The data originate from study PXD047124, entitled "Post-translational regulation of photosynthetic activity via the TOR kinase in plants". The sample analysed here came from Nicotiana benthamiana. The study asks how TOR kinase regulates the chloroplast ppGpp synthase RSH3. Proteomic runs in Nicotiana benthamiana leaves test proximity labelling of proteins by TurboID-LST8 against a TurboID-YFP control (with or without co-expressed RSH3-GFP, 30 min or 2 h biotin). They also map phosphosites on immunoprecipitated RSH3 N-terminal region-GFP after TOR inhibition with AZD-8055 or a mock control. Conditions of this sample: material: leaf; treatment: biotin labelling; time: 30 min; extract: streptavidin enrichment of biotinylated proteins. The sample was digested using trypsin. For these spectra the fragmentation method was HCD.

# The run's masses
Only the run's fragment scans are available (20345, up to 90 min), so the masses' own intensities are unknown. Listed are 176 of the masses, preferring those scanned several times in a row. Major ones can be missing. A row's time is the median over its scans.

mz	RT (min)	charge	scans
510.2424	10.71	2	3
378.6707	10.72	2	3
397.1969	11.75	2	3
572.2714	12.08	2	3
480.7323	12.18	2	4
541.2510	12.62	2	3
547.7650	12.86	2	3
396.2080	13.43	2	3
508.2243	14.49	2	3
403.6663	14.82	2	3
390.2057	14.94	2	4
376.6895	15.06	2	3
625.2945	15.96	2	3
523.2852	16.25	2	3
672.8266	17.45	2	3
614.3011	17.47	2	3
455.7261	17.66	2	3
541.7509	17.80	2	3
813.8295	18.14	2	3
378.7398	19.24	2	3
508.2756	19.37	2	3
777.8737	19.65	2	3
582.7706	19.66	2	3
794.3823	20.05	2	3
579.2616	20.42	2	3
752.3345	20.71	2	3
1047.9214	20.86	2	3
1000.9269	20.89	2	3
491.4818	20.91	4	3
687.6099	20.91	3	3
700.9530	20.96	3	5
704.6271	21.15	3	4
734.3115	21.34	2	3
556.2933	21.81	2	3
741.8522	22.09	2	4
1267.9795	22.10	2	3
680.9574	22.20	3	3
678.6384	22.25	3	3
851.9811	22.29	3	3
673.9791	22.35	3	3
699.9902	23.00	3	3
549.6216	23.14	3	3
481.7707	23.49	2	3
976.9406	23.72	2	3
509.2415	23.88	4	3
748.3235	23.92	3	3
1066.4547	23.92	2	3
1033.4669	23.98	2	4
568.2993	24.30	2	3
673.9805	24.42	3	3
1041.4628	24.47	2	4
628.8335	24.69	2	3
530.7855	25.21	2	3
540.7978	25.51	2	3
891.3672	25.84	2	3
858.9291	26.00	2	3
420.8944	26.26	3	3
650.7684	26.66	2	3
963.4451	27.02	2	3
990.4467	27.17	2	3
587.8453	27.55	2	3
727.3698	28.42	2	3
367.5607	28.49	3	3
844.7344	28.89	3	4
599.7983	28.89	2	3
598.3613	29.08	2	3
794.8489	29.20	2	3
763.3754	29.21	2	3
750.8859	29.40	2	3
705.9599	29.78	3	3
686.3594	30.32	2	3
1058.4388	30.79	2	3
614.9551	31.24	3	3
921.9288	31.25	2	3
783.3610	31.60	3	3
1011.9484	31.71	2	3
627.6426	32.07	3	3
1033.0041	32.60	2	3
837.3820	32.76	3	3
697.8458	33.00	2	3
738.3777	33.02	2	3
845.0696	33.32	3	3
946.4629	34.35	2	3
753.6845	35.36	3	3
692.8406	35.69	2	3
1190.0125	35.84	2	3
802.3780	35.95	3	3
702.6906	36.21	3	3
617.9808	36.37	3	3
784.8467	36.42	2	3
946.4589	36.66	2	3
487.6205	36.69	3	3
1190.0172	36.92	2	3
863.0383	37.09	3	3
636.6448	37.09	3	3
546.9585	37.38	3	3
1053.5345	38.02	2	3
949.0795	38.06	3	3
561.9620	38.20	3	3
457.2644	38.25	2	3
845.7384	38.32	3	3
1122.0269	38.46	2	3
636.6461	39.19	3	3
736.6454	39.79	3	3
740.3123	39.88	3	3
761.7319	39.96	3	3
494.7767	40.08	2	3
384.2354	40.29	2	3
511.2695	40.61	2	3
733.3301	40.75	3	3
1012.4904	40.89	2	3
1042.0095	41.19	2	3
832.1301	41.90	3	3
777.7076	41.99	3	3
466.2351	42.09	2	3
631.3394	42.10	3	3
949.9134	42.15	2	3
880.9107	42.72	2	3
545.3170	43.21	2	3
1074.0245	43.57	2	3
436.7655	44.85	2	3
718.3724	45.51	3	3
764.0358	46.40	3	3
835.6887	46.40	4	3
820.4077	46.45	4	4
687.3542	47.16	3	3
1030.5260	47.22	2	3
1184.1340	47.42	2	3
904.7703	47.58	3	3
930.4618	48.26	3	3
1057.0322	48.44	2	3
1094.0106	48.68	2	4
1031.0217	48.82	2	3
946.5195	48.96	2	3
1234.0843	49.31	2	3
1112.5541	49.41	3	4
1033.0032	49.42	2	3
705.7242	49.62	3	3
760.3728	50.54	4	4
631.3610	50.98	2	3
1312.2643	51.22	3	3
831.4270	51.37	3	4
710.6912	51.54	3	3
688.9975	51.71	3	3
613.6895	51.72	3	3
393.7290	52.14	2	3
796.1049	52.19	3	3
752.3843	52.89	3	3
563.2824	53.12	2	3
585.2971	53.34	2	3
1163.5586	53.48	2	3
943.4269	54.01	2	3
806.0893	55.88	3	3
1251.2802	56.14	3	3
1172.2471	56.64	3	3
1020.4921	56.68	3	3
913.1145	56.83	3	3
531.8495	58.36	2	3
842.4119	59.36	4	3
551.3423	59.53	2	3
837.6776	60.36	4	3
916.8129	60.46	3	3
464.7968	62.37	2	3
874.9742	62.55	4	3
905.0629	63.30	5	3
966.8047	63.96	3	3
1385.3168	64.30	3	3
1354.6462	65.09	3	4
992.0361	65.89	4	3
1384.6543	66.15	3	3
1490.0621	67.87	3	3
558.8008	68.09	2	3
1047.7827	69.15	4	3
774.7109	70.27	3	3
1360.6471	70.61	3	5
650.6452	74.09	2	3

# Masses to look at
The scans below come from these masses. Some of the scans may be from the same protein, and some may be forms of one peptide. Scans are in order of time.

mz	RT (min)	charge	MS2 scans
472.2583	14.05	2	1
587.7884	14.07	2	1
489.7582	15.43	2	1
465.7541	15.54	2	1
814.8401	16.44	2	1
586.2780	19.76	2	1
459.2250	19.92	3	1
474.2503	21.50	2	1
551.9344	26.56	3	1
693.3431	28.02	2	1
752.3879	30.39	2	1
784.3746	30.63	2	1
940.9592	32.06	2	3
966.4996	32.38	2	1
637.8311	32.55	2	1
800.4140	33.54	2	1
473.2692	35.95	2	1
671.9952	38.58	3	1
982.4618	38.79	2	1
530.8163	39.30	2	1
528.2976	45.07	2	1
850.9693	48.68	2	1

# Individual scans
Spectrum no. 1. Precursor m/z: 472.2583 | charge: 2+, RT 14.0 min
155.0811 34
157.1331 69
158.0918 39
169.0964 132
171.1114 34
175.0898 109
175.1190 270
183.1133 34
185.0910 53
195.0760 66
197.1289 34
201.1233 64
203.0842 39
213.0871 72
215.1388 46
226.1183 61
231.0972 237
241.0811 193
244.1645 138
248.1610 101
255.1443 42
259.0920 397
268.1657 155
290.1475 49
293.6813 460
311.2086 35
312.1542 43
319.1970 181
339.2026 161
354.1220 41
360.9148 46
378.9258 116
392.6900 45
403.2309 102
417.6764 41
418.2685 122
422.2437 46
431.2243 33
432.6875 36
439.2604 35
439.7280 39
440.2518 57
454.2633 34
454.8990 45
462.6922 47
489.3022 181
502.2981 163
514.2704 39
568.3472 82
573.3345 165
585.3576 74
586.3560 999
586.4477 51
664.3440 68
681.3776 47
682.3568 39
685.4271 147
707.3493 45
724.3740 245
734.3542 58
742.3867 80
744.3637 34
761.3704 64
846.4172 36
Explained peaks: 248.1610 = y2 +TK, 319.1970 = y3 +A, 418.2685 = y4 +V, 489.3022 = y5 +A, 586.3560 = y6 +P, 293.6813 = y6^2+, 685.4271 = y7 +V, 259.0920 = b2 +EE, 201.1233 = y4-17^2+, 568.3472 = y6-18, 241.0811 = b2-18, 231.0972 = a2, 169.0964 = internal-PA, 171.1114 = internal-AV, 197.1289 = internal-VP, 268.1657 = internal-VPA, 339.2026 = internal-PAVA, 440.2518 = internal-PAVAT
Putative peptide: EEVPAVATK (prob. 99%)
Source protein: Protein BOBBER 1 (LOC107775992, A0A1S3YGN1, Nicotiana tabacum)

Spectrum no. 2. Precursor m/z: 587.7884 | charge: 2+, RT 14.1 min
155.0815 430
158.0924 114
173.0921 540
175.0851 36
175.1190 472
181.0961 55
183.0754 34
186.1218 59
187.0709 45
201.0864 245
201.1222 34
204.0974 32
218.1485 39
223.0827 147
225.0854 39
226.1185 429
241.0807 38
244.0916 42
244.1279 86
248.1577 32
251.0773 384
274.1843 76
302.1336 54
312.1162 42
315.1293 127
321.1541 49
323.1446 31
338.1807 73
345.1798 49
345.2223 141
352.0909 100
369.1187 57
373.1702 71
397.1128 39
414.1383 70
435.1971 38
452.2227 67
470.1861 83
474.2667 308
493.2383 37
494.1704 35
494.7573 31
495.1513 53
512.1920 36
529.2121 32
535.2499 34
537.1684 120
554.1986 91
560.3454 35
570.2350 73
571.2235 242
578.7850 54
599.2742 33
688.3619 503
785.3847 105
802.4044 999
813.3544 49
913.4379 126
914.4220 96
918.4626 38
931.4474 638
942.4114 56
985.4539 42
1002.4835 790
Explained peaks: 175.1190 = y1 +R, 274.1843 = y2 +V, 345.2223 = y3 +A, 474.2667 = y4 +E, 688.3619 = y6 +VD, 802.4044 = y7 +N, 931.4474 = y8 +E, 1002.4835 = y9 +A, 173.0921 = b2 +AT, 244.1279 = b3 +A, 373.1702 = b4 +E, 158.0924 = y1-17, 785.3847 = y7-17, 913.4379 = y8-18, 914.4220 = y8-17, 985.4539 = y9-17, 155.0815 = b2-18, 226.1185 = b3-18, 470.1861 = b5-17, 578.7850 = p-18^2+, 183.0754 = internal-AE-18, 201.0864 = internal-AE, 244.0916 = internal-EN, 302.1336 = internal-TAE, 315.1293 = internal-AEN
Putative peptide: ATAENVDEAVR (prob. 99%)
Source protein: Phototropin-2-like isoform X1 (LOC107764484, A0AC58TBF2, Nicotiana tabacum)

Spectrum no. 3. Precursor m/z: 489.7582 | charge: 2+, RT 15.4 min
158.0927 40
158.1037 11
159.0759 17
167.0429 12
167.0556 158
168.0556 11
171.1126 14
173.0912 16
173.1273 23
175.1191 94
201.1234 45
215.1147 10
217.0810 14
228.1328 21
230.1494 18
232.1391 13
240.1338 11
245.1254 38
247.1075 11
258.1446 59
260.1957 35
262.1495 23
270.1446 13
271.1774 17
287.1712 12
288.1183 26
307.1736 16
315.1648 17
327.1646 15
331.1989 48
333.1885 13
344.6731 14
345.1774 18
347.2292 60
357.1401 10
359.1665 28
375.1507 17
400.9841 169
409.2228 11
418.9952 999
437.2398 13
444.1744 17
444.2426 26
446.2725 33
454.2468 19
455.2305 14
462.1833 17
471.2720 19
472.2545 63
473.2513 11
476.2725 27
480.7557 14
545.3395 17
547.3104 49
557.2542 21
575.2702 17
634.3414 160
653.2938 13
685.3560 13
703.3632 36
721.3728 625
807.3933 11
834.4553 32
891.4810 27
Explained peaks: 260.1957 = y2 +LK, 347.2292 = y3 +S, 476.2725 = y4 +E, 547.3104 = y5 +A, 634.3414 = y6 +S, 721.3728 = y7 +S, 834.4553 = y8 +I, 891.4810 = y9 +G, 258.1446 = b3 +SGI, 345.1774 = b4 +S, 703.3632 = y7-18, 409.2228 = y8-17^2+, 437.2398 = y9-18^2+, 240.1338 = b3-18, 327.1646 = b4-18, 230.1494 = a3, 480.7557 = p-18^2+, 288.1183 = internal-SAE, 375.1507 = internal-SSAE
Putative peptide: SGISSAESLK (prob. 99%)
Source protein: Ovalbumin (SERPINB14, P01012, Gallus gallus), a common contaminant

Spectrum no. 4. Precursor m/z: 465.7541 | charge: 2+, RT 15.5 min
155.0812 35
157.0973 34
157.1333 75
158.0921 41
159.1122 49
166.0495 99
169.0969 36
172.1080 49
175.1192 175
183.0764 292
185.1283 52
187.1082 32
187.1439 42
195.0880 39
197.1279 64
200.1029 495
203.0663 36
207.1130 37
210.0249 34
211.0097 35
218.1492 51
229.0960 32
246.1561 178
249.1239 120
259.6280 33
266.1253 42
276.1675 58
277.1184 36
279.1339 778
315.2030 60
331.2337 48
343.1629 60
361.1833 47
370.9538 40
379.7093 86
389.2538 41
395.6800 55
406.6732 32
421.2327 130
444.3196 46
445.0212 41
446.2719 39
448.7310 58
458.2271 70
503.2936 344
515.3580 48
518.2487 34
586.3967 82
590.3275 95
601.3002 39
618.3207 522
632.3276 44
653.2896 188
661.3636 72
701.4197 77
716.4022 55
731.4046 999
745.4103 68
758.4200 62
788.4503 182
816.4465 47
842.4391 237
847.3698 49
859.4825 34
Explained peaks: 175.1192 = y1 +R, 276.1675 = y2 +T, 389.2538 = y3 +L, 503.2936 = y4 +N, 731.4046 = y6 +VE, 200.1029 = b2 +AQ, 158.0921 = y1-17, 842.4391 = y7-17, 421.2327 = y7-18^2+, 183.0764 = b2-17, 172.1080 = a2, 343.1629 = internal-VEN, 458.2271 = internal-ENLT
Putative peptide: AQVENLTR (prob. 99%)
Source protein: Uncharacterized protein LOC104218296 (LOC104218296, A0A1U7VXE9, Nicotiana sylvestris)

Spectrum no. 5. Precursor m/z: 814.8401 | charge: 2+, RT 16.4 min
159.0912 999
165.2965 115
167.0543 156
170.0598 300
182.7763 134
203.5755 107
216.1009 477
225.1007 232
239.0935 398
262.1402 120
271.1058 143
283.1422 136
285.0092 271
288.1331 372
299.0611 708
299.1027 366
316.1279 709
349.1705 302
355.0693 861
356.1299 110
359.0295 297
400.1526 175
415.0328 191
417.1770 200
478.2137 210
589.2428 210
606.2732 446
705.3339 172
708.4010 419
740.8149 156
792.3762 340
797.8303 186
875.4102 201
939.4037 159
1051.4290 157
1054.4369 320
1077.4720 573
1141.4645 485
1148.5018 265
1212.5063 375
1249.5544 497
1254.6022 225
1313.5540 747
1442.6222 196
Explained peaks: 262.1402 = y2 +DK, 349.1705 = y3 +S, 1212.5063 = y11, 1313.5540 = y12 +T, 316.1279 = b2 +WE, 417.1770 = b3 +T, 288.1331 = a2, 159.0912 = immonium W
Putative peptide: WETTSDMSVQDSDK (prob. 85%); or another sequence or form (prob. 15%)
Source protein: Phototropin-2-like isoform X1 (LOC107764484, A0AC58TBF2, Nicotiana tabacum)

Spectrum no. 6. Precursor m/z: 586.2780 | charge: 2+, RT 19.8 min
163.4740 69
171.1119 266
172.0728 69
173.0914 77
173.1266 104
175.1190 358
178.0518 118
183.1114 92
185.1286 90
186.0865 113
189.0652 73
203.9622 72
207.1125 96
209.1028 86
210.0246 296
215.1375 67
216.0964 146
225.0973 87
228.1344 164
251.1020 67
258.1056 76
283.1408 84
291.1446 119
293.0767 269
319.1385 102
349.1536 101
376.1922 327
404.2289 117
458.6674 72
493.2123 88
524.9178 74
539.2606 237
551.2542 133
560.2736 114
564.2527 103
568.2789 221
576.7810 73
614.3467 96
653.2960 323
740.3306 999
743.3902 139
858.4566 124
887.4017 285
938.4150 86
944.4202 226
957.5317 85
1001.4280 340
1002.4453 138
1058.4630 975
Explained peaks: 175.1190 = y1 +R, 376.1922 = y4 +GGS, 539.2606 = y5 +Y, 653.2960 = y6 +N, 740.3306 = y7 +S, 887.4017 = y8 +F, 944.4202 = y9 +G, 1001.4280 = y10 +G, 1058.4630 = y11 +G, 171.1119 = b2 +LG, 228.1344 = b3 +G, 172.0728 = internal-GGG, 319.1385 = internal-GGGF
Putative peptide: LGGGFSNYGGSR (prob. 99%)
Source protein: Uncharacterized protein LOC104240013 (LOC104240013, A0A1U7Y1J2, Nicotiana sylvestris)

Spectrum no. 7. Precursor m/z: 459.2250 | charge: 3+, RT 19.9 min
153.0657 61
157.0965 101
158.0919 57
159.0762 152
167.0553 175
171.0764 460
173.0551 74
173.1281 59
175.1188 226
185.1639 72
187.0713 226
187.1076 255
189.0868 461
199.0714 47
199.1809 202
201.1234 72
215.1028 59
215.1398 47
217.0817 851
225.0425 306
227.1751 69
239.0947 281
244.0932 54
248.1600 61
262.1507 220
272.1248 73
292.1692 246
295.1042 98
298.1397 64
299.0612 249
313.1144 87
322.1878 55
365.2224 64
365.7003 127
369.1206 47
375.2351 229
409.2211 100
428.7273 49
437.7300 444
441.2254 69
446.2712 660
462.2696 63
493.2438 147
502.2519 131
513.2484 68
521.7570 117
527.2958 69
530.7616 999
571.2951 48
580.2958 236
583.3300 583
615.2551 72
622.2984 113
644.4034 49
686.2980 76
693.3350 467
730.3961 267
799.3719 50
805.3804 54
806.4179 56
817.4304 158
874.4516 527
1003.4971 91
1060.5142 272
Explained peaks: 175.1188 = y1 +R, 262.1507 = y2 +S, 375.2351 = y3 +I, 446.2712 = y4 +A, 583.3300 = y5 +H, 292.1692 = y5^2+, 730.3961 = y6 +F, 365.7003 = y6^2+, 817.4304 = y7 +S, 409.2211 = y7^2+, 874.4516 = y8 +G, 437.7300 = y8^2+, 1003.4971 = y9 +E, 502.2519 = y9^2+, 1060.5142 = y10 +G, 530.7616 = y10^2+, 580.2958 = y11^2+ +V, 217.0817 = b2 +TD, 158.0919 = y1-17, 428.7273 = y8-18^2+, 493.2438 = y9-18^2+, 521.7570 = y10-18^2+, 571.2951 = y11-18^2+, 199.0714 = b2-18, 298.1397 = b3-18, 189.0868 = a2, 157.0965 = internal-VG, 159.0762 = internal-GE-28, 173.1281 = internal-IS-28, 187.0713 = internal-GE, 187.1076 = internal-DV-28, 201.1234 = internal-IS, 215.1028 = internal-DV, 244.0932 = internal-GEG, 272.1248 = internal-DVG, 322.1878 = internal-HAI
Putative peptide: TDVGEGSFHAISR (prob. 99%)
Source protein: Phototropin-2-like isoform X1 (LOC107764484, A0AC58TBF2, Nicotiana tabacum)

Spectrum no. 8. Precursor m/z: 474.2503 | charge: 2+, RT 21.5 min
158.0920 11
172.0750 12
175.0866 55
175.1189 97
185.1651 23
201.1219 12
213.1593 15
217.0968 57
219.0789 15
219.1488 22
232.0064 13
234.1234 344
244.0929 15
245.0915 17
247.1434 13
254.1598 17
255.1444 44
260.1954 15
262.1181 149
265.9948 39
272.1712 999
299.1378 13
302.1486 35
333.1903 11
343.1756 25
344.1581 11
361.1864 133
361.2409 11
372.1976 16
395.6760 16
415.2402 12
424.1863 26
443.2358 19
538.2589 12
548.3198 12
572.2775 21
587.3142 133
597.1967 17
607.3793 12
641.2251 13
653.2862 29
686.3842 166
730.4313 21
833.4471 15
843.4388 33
Explained peaks: 175.1189 = y1 +R, 272.1712 = y2 +P, 587.3142 = y5 +ISD, 686.3842 = y6 +V, 833.4471 = y7 +F, 262.1181 = b2 +NF, 361.1864 = b3 +V, 158.0920 = y1-17, 254.1598 = y2-18, 255.1444 = y2-17, 245.0915 = b2-17, 343.1756 = b3-18, 344.1581 = b3-17, 234.1234 = a2, 333.1903 = a3, 185.1651 = internal-VI-28, 201.1219 = internal-IS, 213.1593 = internal-VI, 219.1488 = internal-FV-28, 247.1434 = internal-FV
Putative peptide: NFVISDPR (prob. 99%)
Source protein: Phototropin-2-like isoform X1 (LOC107764484, A0AC58TBF2, Nicotiana tabacum)

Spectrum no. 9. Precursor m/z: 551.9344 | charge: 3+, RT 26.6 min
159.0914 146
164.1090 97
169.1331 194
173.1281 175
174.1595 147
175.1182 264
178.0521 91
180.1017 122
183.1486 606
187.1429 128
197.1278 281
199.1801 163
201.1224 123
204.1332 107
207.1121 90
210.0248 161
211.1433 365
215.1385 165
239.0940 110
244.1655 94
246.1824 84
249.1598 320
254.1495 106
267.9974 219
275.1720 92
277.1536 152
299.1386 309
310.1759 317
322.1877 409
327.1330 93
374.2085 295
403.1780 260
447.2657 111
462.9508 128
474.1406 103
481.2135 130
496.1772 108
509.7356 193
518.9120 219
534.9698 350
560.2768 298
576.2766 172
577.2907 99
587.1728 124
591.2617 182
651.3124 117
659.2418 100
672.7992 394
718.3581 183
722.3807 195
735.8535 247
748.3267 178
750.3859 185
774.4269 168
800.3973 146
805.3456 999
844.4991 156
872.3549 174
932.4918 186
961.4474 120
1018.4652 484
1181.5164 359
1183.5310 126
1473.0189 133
Explained peaks: 310.1759 = y2 +YK, 576.2766 = y4 +HE, 748.3267 = y6 +GD, 805.3456 = y7 +G, 403.1780 = y7^2+, 961.4474 = y9 +GV, 481.2135 = y9^2+, 1018.4652 = y10 +G, 509.7356 = y10^2+, 1181.5164 = y11 +Y, 591.2617 = y11^2+, 672.7992 = y12^2+ +Y, 518.9120 = y14^3+ +PL, 197.1278 = b2 +VP, 750.3859 = b7, 169.1331 = a2, 374.2085 = internal-PLY, 651.3124 = internal-PLYYGG
Putative peptide: VPLYYGGVGGDHEYK (prob. 99%)
Source protein: Phospholipase D (NbPLD_beta, A0A0M4UPT2, Nicotiana benthamiana)

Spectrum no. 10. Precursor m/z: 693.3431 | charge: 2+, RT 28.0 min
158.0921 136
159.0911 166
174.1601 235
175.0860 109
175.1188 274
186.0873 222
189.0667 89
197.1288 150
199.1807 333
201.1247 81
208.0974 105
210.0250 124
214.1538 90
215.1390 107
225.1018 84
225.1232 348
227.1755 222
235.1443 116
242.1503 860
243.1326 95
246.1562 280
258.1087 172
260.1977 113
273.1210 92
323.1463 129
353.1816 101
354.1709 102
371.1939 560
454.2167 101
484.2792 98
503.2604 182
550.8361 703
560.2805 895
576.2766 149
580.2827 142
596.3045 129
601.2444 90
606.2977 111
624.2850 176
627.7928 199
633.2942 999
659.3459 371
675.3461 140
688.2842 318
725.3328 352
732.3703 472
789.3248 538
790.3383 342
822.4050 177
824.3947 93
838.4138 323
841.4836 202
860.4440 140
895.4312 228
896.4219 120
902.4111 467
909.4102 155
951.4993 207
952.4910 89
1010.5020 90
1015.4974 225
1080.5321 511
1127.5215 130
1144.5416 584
Explained peaks: 454.2167 = y3 +C[Carbamidomethyl]FK, 601.2444 = y4 +M[Oxidation], 688.2842 = y5 +S, 789.3248 = y6 +T, 902.4111 = y7 +L, 1015.4974 = y8 +L, 1144.5416 = y9 +E, 242.1503 = b2 +LQ, 371.1939 = b3 +E, 484.2792 = b4 +L, 624.2850 = y5-64, 725.3328 = y6-64, 838.4138 = y7-64, 951.4993 = y8-64, 1127.5215 = y9-17, 627.7928 = y10-18^2+, 225.1232 = b2-17, 353.1816 = b3-18, 354.1709 = b3-17, 214.1538 = a2
Putative peptide: LQELLTSM[Oxidation]C[Carbamidomethyl]FK (prob. 99%)
Source protein: Methyltransferase (LOC104241283, A0A1U7Y5K5, Nicotiana sylvestris)

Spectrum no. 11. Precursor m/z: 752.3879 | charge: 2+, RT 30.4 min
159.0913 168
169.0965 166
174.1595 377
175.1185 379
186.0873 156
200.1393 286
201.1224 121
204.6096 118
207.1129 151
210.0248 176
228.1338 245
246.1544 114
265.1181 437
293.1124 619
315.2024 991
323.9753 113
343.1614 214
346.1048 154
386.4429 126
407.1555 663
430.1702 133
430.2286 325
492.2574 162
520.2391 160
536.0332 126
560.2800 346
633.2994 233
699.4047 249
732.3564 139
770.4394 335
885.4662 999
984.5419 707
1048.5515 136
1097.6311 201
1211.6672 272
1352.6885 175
Explained peaks: 315.2024 = y3 +PAK, 430.2286 = y4 +D, 699.4047 = y7 +GVI, 770.4394 = y8 +A, 885.4662 = y9 +D, 984.5419 = y10 +V, 1211.6672 = y12 +NL, 293.1124 = b2 +YE, 407.1555 = b3 +N, 520.2391 = b4 +L, 200.1393 = y2-18, 201.1224 = y2-17, 265.1181 = a2, 169.0965 = internal-PA, 228.1338 = internal-NL, 343.1614 = internal-VDAG
Putative peptide: YENLVDAGVIDPAK (prob. 99%)
Source protein: RuBisCO large subunit-binding protein subunit alpha (LOC104245920, A0A1U7YDA0, Nicotiana sylvestris)

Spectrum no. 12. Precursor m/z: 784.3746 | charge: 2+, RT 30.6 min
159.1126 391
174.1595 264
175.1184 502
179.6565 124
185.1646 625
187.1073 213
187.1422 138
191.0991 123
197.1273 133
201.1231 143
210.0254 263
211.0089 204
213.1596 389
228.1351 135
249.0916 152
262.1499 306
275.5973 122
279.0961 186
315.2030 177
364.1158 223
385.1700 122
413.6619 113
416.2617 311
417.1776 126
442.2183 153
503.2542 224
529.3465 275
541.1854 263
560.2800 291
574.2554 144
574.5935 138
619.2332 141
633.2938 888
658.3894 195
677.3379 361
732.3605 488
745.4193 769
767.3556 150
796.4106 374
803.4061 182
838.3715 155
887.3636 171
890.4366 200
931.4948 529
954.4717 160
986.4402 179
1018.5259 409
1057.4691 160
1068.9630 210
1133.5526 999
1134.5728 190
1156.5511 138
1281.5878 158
Explained peaks: 175.1184 = y1 +R, 416.2617 = y3 +QI, 529.3465 = y4 +I, 658.3894 = y5 +E, 745.4193 = y6 +S, 931.4948 = y7 +W, 1018.5259 = y8 +S, 1133.5526 = y9 +D, 187.1073 = b2 +SV, 417.1776 = b4-18, 619.2332 = b6-18, 159.1126 = a2, 364.1158 = internal-TM[Oxidation]D
Putative peptide: SVTM[Oxidation]DSWSEIQIR (prob. 99%)
Source protein: Probable ADP-ribosylation factor GTPase-activating protein AGD6 (LOC107818571, A0A1S4CG53, Nicotiana tabacum)

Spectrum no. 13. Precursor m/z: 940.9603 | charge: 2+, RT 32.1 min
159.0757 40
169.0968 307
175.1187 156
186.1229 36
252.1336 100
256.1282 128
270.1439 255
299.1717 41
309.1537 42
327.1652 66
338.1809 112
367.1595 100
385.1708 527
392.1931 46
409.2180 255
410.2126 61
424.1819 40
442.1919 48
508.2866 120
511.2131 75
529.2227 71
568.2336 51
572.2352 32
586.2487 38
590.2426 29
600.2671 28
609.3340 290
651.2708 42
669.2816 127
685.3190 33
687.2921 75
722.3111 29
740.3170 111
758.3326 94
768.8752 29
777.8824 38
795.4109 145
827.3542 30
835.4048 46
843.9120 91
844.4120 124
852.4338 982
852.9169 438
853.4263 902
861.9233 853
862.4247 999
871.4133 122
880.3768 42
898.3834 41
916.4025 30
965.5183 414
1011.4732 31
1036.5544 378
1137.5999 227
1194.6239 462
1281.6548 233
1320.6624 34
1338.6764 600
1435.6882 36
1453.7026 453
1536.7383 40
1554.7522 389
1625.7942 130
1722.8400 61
Explained peaks: none
Putative peptide: no peptide assigned

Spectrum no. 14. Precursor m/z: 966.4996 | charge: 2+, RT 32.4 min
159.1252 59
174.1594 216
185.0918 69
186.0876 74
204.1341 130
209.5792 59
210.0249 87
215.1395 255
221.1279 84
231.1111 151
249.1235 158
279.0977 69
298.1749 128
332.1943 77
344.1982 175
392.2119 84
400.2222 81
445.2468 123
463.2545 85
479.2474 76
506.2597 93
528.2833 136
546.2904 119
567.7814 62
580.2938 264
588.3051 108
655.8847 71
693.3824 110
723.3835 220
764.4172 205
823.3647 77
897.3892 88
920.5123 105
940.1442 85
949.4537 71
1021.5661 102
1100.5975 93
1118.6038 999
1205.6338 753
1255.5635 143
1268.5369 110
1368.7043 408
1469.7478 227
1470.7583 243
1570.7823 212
Explained peaks: 392.2119 = y4, 479.2474 = y5 +S, 580.2938 = y6 +T, 693.3824 = y7 +I, 764.4172 = y8 +A, 920.5123 = y10 +GV, 1021.5661 = y11 +T, 1118.6038 = y12 +P, 1205.6338 = y13 +S, 1368.7043 = y14 +Y, 1469.7478 = y15 +T, 1570.7823 = y16 +T, 249.1235 = b2 +FT, 463.2545 = b4 +IT, 1100.5975 = y12-18, 231.1111 = b2-18, 344.1982 = b3-18, 445.2468 = b4-18, 546.2904 = b5-18, 221.1279 = a2, 185.0918 = internal-SP, 215.1395 = internal-TI, 1470.7583 = y15 M+1
Putative peptide: FTITTYSPTGVAITSSGTK (prob. 99%)
Source protein: Voltage-dependent anion-selective channel protein (LOC104245035, A0A1U7YI13, Nicotiana sylvestris)

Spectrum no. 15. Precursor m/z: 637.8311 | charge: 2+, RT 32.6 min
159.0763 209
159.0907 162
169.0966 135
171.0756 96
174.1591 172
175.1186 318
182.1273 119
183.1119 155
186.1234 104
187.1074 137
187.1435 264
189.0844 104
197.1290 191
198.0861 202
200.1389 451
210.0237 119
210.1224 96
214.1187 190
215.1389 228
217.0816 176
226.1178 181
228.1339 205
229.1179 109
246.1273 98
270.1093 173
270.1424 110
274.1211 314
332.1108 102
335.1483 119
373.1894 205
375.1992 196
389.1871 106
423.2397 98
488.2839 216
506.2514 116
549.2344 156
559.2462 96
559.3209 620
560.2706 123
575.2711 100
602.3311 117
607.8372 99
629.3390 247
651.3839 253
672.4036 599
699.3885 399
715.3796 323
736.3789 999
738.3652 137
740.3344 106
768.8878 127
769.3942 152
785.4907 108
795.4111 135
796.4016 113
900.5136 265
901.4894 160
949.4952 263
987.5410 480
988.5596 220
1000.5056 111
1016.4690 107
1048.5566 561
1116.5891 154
Explained peaks: 175.1186 = y1 +R, 375.1992 = y3 +AE, 488.2839 = y4 +L, 559.3209 = y5 +A, 672.4036 = y6 +L, 785.4907 = y7 +L, 900.5136 = y8 +D, 987.5410 = y9 +S, 1116.5891 = y10 +E, 159.0763 = b2 +AS, 270.1093 = b3-18, 332.1108 = internal-ESD
Putative peptide: ASESDLLALAER (prob. 99%)
Source protein: Xyloglucan glycosyltransferase 4 (LOC104234854, A0A1U7X3W0, Nicotiana sylvestris)

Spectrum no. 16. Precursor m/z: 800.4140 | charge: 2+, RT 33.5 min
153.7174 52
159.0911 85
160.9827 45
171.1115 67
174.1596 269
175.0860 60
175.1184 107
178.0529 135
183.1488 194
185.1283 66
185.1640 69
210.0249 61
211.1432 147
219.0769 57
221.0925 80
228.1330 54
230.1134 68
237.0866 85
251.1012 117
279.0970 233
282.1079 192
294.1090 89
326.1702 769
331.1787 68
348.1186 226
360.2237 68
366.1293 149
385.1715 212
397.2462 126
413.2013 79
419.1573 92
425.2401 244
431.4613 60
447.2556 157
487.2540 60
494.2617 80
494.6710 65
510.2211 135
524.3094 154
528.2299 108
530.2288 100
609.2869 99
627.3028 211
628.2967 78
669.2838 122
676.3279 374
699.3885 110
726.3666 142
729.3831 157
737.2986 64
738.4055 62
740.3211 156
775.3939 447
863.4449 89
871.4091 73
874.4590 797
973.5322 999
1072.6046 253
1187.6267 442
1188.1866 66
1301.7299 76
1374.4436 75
Explained peaks: 360.2237 = y4, 447.2556 = y5 +S, 676.3279 = y7 +ND, 775.3939 = y8 +V, 874.4590 = y9 +V, 973.5322 = y10 +V, 1072.6046 = y11 +V, 1187.6267 = y12 +D, 699.3885 = y14^2+ +PL, 413.2013 = b4, 528.2299 = b5 +D, 627.3028 = b6 +V, 726.3666 = b7 +V, 282.1079 = b3-18, 510.2211 = b5-18, 609.2869 = b6-18, 183.1488 = internal-PL-28, 211.1432 = internal-PL, 326.1702 = internal-PLD, 425.2401 = internal-PLDV, 524.3094 = internal-PLDVV
Putative peptide: DSPLDVVVVNDSGGVK (prob. 99%)
Source protein: Glyceraldehyde-3-phosphate dehydrogenase B, chloroplastic (GAPB, P09044, Nicotiana tabacum)

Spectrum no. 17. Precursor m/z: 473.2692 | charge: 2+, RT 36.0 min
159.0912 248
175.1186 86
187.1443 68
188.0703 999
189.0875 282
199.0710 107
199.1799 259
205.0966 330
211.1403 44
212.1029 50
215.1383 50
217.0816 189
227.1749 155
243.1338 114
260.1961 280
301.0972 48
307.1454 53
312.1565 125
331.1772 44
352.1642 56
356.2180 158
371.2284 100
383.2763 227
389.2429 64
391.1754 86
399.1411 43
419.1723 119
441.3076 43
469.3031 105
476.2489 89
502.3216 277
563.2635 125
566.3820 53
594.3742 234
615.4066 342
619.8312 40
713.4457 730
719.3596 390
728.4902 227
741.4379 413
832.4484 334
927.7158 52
Explained peaks: 205.0966 = y1 +W, 352.1642 = y2 +F, 563.2635 = y5 +PGG, 719.3596 = y6 +R, 832.4484 = y7 +L, 227.1749 = b2 +IL, 383.2763 = b3 +R, 594.3742 = b6 +PGG, 741.4379 = b7 +F, 371.2284 = b7^2+, 391.1754 = y3-18, 199.1799 = a2, 713.4457 = a7, 212.1029 = internal-PGG, 159.0912 = immonium W
Putative peptide: ILRPGGFW (prob. 98%)
Source protein: Methyltransferase (LOC104241283, A0A1U7Y5K5, Nicotiana sylvestris)

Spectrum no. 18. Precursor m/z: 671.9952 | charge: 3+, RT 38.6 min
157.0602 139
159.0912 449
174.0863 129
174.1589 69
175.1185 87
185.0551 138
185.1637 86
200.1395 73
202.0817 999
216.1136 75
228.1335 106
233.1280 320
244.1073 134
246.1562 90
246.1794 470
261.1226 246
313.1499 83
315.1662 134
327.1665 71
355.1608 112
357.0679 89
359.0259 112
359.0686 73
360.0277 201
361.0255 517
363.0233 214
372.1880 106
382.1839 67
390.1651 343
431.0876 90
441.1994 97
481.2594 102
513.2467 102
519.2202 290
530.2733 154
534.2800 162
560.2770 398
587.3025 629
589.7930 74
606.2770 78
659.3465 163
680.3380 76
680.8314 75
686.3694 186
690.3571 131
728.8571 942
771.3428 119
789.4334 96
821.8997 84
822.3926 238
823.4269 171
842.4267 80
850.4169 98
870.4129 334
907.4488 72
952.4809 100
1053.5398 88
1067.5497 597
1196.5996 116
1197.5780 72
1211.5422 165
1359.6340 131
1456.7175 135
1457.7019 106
Explained peaks: 246.1794 = y2 +VK, 587.3025 = y5 +PED, 686.3694 = y6 +V, 823.4269 = y7 +H, 1067.5497 = y9 +PF, 534.2800 = y9^2+, 1196.5996 = y10 +E, 680.3380 = y11^2+ +Y, 1456.7175 = y12 +P, 728.8571 = y12^2+, 821.8997 = y13^2+ +W, 850.4169 = y14^2+ +G, 202.0817 = b2 +SN, 315.1662 = b3 +L, 372.1880 = b4 +G, 952.4809 = y8-18, 589.7930 = y10-18^2+, 185.0551 = b2-17, 355.1608 = b4-17, 174.0863 = a2, 200.1395 = internal-NL-28, 216.1136 = internal-GW-28, 228.1335 = internal-NL, 233.1280 = internal-PY-28, 244.1073 = internal-GW, 261.1226 = internal-PY, 382.1839 = internal-PFH, 390.1651 = internal-PYE, 441.1994 = internal-VPED, 771.3428 = internal-PYEPFH, 159.0912 = immonium W
Putative peptide: SNLGWPYEPFHVPEDVK (prob. 99%)
Source protein: transketolase (LOC104230044, A0A1U7WM95, Nicotiana sylvestris)

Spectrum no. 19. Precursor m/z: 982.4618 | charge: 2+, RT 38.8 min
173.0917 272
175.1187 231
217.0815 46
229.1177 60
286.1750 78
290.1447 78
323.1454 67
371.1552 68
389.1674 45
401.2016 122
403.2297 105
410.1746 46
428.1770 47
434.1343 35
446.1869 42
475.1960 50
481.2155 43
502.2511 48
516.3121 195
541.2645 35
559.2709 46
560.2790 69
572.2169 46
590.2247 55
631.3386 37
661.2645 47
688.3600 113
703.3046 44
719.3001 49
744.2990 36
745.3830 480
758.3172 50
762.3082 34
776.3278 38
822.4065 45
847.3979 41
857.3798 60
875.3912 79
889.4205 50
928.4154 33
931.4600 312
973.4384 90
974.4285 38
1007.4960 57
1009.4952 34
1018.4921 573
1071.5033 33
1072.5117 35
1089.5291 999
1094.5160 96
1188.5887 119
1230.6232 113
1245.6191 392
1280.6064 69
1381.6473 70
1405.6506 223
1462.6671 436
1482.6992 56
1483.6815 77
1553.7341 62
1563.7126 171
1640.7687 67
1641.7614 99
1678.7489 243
Explained peaks: 175.1187 = y1 +R, 290.1447 = y2 +D, 403.2297 = y3 +L, 516.3121 = y4 +L, 631.3386 = y5 +D, 688.3600 = y6 +G, 745.3830 = y7 +G, 931.4600 = y8 +W, 1018.4921 = y9 +S, 1089.5291 = y10 +A, 1188.5887 = y11 +V, 1245.6191 = y12 +G, 1405.6506 = y13 +C[Carbamidomethyl], 1462.6671 = y14 +G, 1563.7126 = y15 +T, 1678.7489 = y16 +D, 173.0917 = b2 +TA, 286.1750 = b3 +I, 401.2016 = b4 +D, 502.2511 = b5 +T, 559.2709 = b6 +G, 719.3001 = b7 +C[Carbamidomethyl], 776.3278 = b8 +G, 875.3912 = b9 +V, 1072.5117 = y10-17, 541.2645 = b6-18, 758.3172 = b8-18, 857.3798 = b9-18, 928.4154 = b10-18, 847.3979 = a9, 217.0815 = internal-DT, 229.1177 = internal-ID, 434.1343 = internal-DTGC[Carbamidomethyl]
Putative peptide: TAIDTGC[Carbamidomethyl]GVASWGGDLLDR (prob. 99%)
Source protein: Methyltransferase (LOC104241283, A0A1U7Y5K5, Nicotiana sylvestris)

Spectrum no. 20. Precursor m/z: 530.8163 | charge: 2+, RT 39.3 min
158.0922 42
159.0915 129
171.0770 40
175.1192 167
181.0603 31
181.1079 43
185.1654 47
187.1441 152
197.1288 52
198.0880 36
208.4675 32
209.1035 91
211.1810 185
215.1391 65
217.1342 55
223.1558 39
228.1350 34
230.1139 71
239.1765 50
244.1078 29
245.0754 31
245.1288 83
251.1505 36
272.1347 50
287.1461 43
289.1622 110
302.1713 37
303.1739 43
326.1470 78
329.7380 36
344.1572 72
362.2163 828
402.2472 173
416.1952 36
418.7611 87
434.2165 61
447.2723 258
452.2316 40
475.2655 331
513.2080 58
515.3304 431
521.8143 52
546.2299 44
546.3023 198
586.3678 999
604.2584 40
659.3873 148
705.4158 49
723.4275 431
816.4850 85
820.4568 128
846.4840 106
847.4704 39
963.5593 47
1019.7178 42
Explained peaks: 175.1192 = y1 +R, 289.1622 = y2 +N, 402.2472 = y3 +L, 515.3304 = y4 +L, 586.3678 = y5 +A, 723.4275 = y6 +H, 362.2163 = y6^2+, 418.7611 = y7^2+ +I, 475.2655 = b4, 546.3023 = b5 +A, 659.3873 = b6 +L, 158.0922 = y1-17, 272.1347 = y2-17, 197.1288 = a2, 447.2723 = a4, 521.8143 = p-18^2+, 181.1079 = internal-HA-28, 209.1035 = internal-HA, 223.1558 = internal-IH-28, 228.1350 = internal-LN, 251.1505 = internal-IH
Putative peptide: [Gln->pyro-Glu]-QLIHALLNR (prob. 99%)
Source protein: Phototropin-2-like isoform X1 (LOC107764484, A0AC58TBF2, Nicotiana tabacum)

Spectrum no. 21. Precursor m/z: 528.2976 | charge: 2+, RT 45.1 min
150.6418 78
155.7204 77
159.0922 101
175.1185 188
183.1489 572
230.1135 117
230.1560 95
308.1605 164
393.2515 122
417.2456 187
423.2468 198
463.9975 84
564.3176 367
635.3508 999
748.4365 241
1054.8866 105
Explained peaks: 175.1185 = y1 +R, 417.2456 = y3 +LE, 564.3176 = y4 +F, 635.3508 = y5 +A, 748.4365 = y6 +I, 423.2468 = y7^2+ +P, 308.1605 = b3 +[Gln->pyro-Glu]-QVP
Putative peptide: [Gln->pyro-Glu]-QVPIAFLER (prob. 99%)
Source protein: Vesicle-associated membrane protein 722-like (LOC104211969, A0A1U7UZ40, Nicotiana sylvestris)

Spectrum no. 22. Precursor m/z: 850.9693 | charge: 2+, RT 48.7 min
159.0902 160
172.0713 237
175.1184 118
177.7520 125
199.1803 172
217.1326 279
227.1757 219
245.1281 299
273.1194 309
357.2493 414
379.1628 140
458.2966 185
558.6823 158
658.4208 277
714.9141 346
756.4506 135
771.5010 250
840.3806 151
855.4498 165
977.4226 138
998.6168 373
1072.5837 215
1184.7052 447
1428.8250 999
Explained peaks: 357.2493 = y3 +PIK, 458.2966 = y4 +T, 658.4208 = y6 +TV, 771.5010 = y7 +L, 998.6168 = y9 +NL, 1184.7052 = y10 +W, 1428.8250 = y12 +PF, 714.9141 = y12^2+, 172.0713 = b2 +NG, 273.1194 = b3 +T, 245.1281 = a3, 199.1803 = internal-LL-28, 227.1757 = internal-LL, 159.0902 = immonium W
Putative peptide: NGTPFWNLLTVTPIK (prob. 99%)
Source protein: Phototropin-2-like isoform X1 (LOC107764484, A0AC58TBF2, Nicotiana tabacum)

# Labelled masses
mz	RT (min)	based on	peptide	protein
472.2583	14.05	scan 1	EEVPAVATK	Protein BOBBER 1 (A0A1S3YGN1)
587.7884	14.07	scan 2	ATAENVDEAVR	Phototropin-2-like isoform X1 (A0AC58TBF2)
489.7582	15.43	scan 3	SGISSAESLK	SERPINB14 of Gallus gallus, a contaminant
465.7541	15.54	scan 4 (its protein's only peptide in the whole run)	AQVENLTR	Uncharacterized protein LOC104218296 (A0A1U7VXE9) (rests on one peptide)
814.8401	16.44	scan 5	WETTSDMSVQDSDK	Phototropin-2-like isoform X1 (A0AC58TBF2)
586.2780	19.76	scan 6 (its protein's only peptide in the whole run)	LGGGFSNYGGSR	Uncharacterized protein LOC104240013 (A0A1U7Y1J2) (rests on one peptide)
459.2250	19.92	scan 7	TDVGEGSFHAISR	Phototropin-2-like isoform X1 (A0AC58TBF2)
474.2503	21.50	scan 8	NFVISDPR	Phototropin-2-like isoform X1 (A0AC58TBF2)
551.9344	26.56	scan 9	VPLYYGGVGGDHEYK	Phospholipase D (A0A0M4UPT2)
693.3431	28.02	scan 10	LQELLTSM[Oxidation]C[Carbamidomethyl]FK	Methyltransferase (A0A1U7Y5K5)
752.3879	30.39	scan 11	YENLVDAGVIDPAK	RuBisCO large subunit-binding protein subunit alpha (A0A1U7YDA0)
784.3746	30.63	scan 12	SVTM[Oxidation]DSWSEIQIR	Probable ADP-ribosylation factor GTPase-activating protein AGD6 (A0A1S4CG53)
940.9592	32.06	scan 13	not assigned	-
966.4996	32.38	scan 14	FTITTYSPTGVAITSSGTK	Voltage-dependent anion-selective channel protein (A0A1U7YI13)
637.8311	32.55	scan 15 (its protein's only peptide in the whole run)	ASESDLLALAER	Xyloglucan glycosyltransferase 4 (A0A1U7X3W0) (rests on one peptide)
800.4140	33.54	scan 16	DSPLDVVVVNDSGGVK	GAPB
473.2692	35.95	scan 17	ILRPGGFW	Methyltransferase (A0A1U7Y5K5)
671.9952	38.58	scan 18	SNLGWPYEPFHVPEDVK	transketolase (A0A1U7WM95)
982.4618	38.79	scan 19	TAIDTGC[Carbamidomethyl]GVASWGGDLLDR	Methyltransferase (A0A1U7Y5K5)
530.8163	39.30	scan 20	[Gln->pyro-Glu]-QLIHALLNR	Phototropin-2-like isoform X1 (A0AC58TBF2)
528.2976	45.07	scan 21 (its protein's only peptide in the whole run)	[Gln->pyro-Glu]-QVPIAFLER	Vesicle-associated membrane protein 722-like (A0A1U7UZ40) (rests on one peptide)
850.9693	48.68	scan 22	NGTPFWNLLTVTPIK	Phototropin-2-like isoform X1 (A0AC58TBF2)

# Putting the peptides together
- Scans 2, 5, 7, 8, 20 and 22: 6 peptides of Phototropin-2-like isoform X1 (LOC107764484, A0AC58TBF2, Nicotiana tabacum). These scans cover residues 101-113, 238-252, 359-372, 443-450, 570-580 and 910-918 of its 986 residues.
- Scans 10, 17 and 19: 3 peptides of Methyltransferase (LOC104241283, A0A1U7Y5K5, Nicotiana sylvestris). These scans cover residues 197-215, 285-292 and 322-332 of its 597 residues.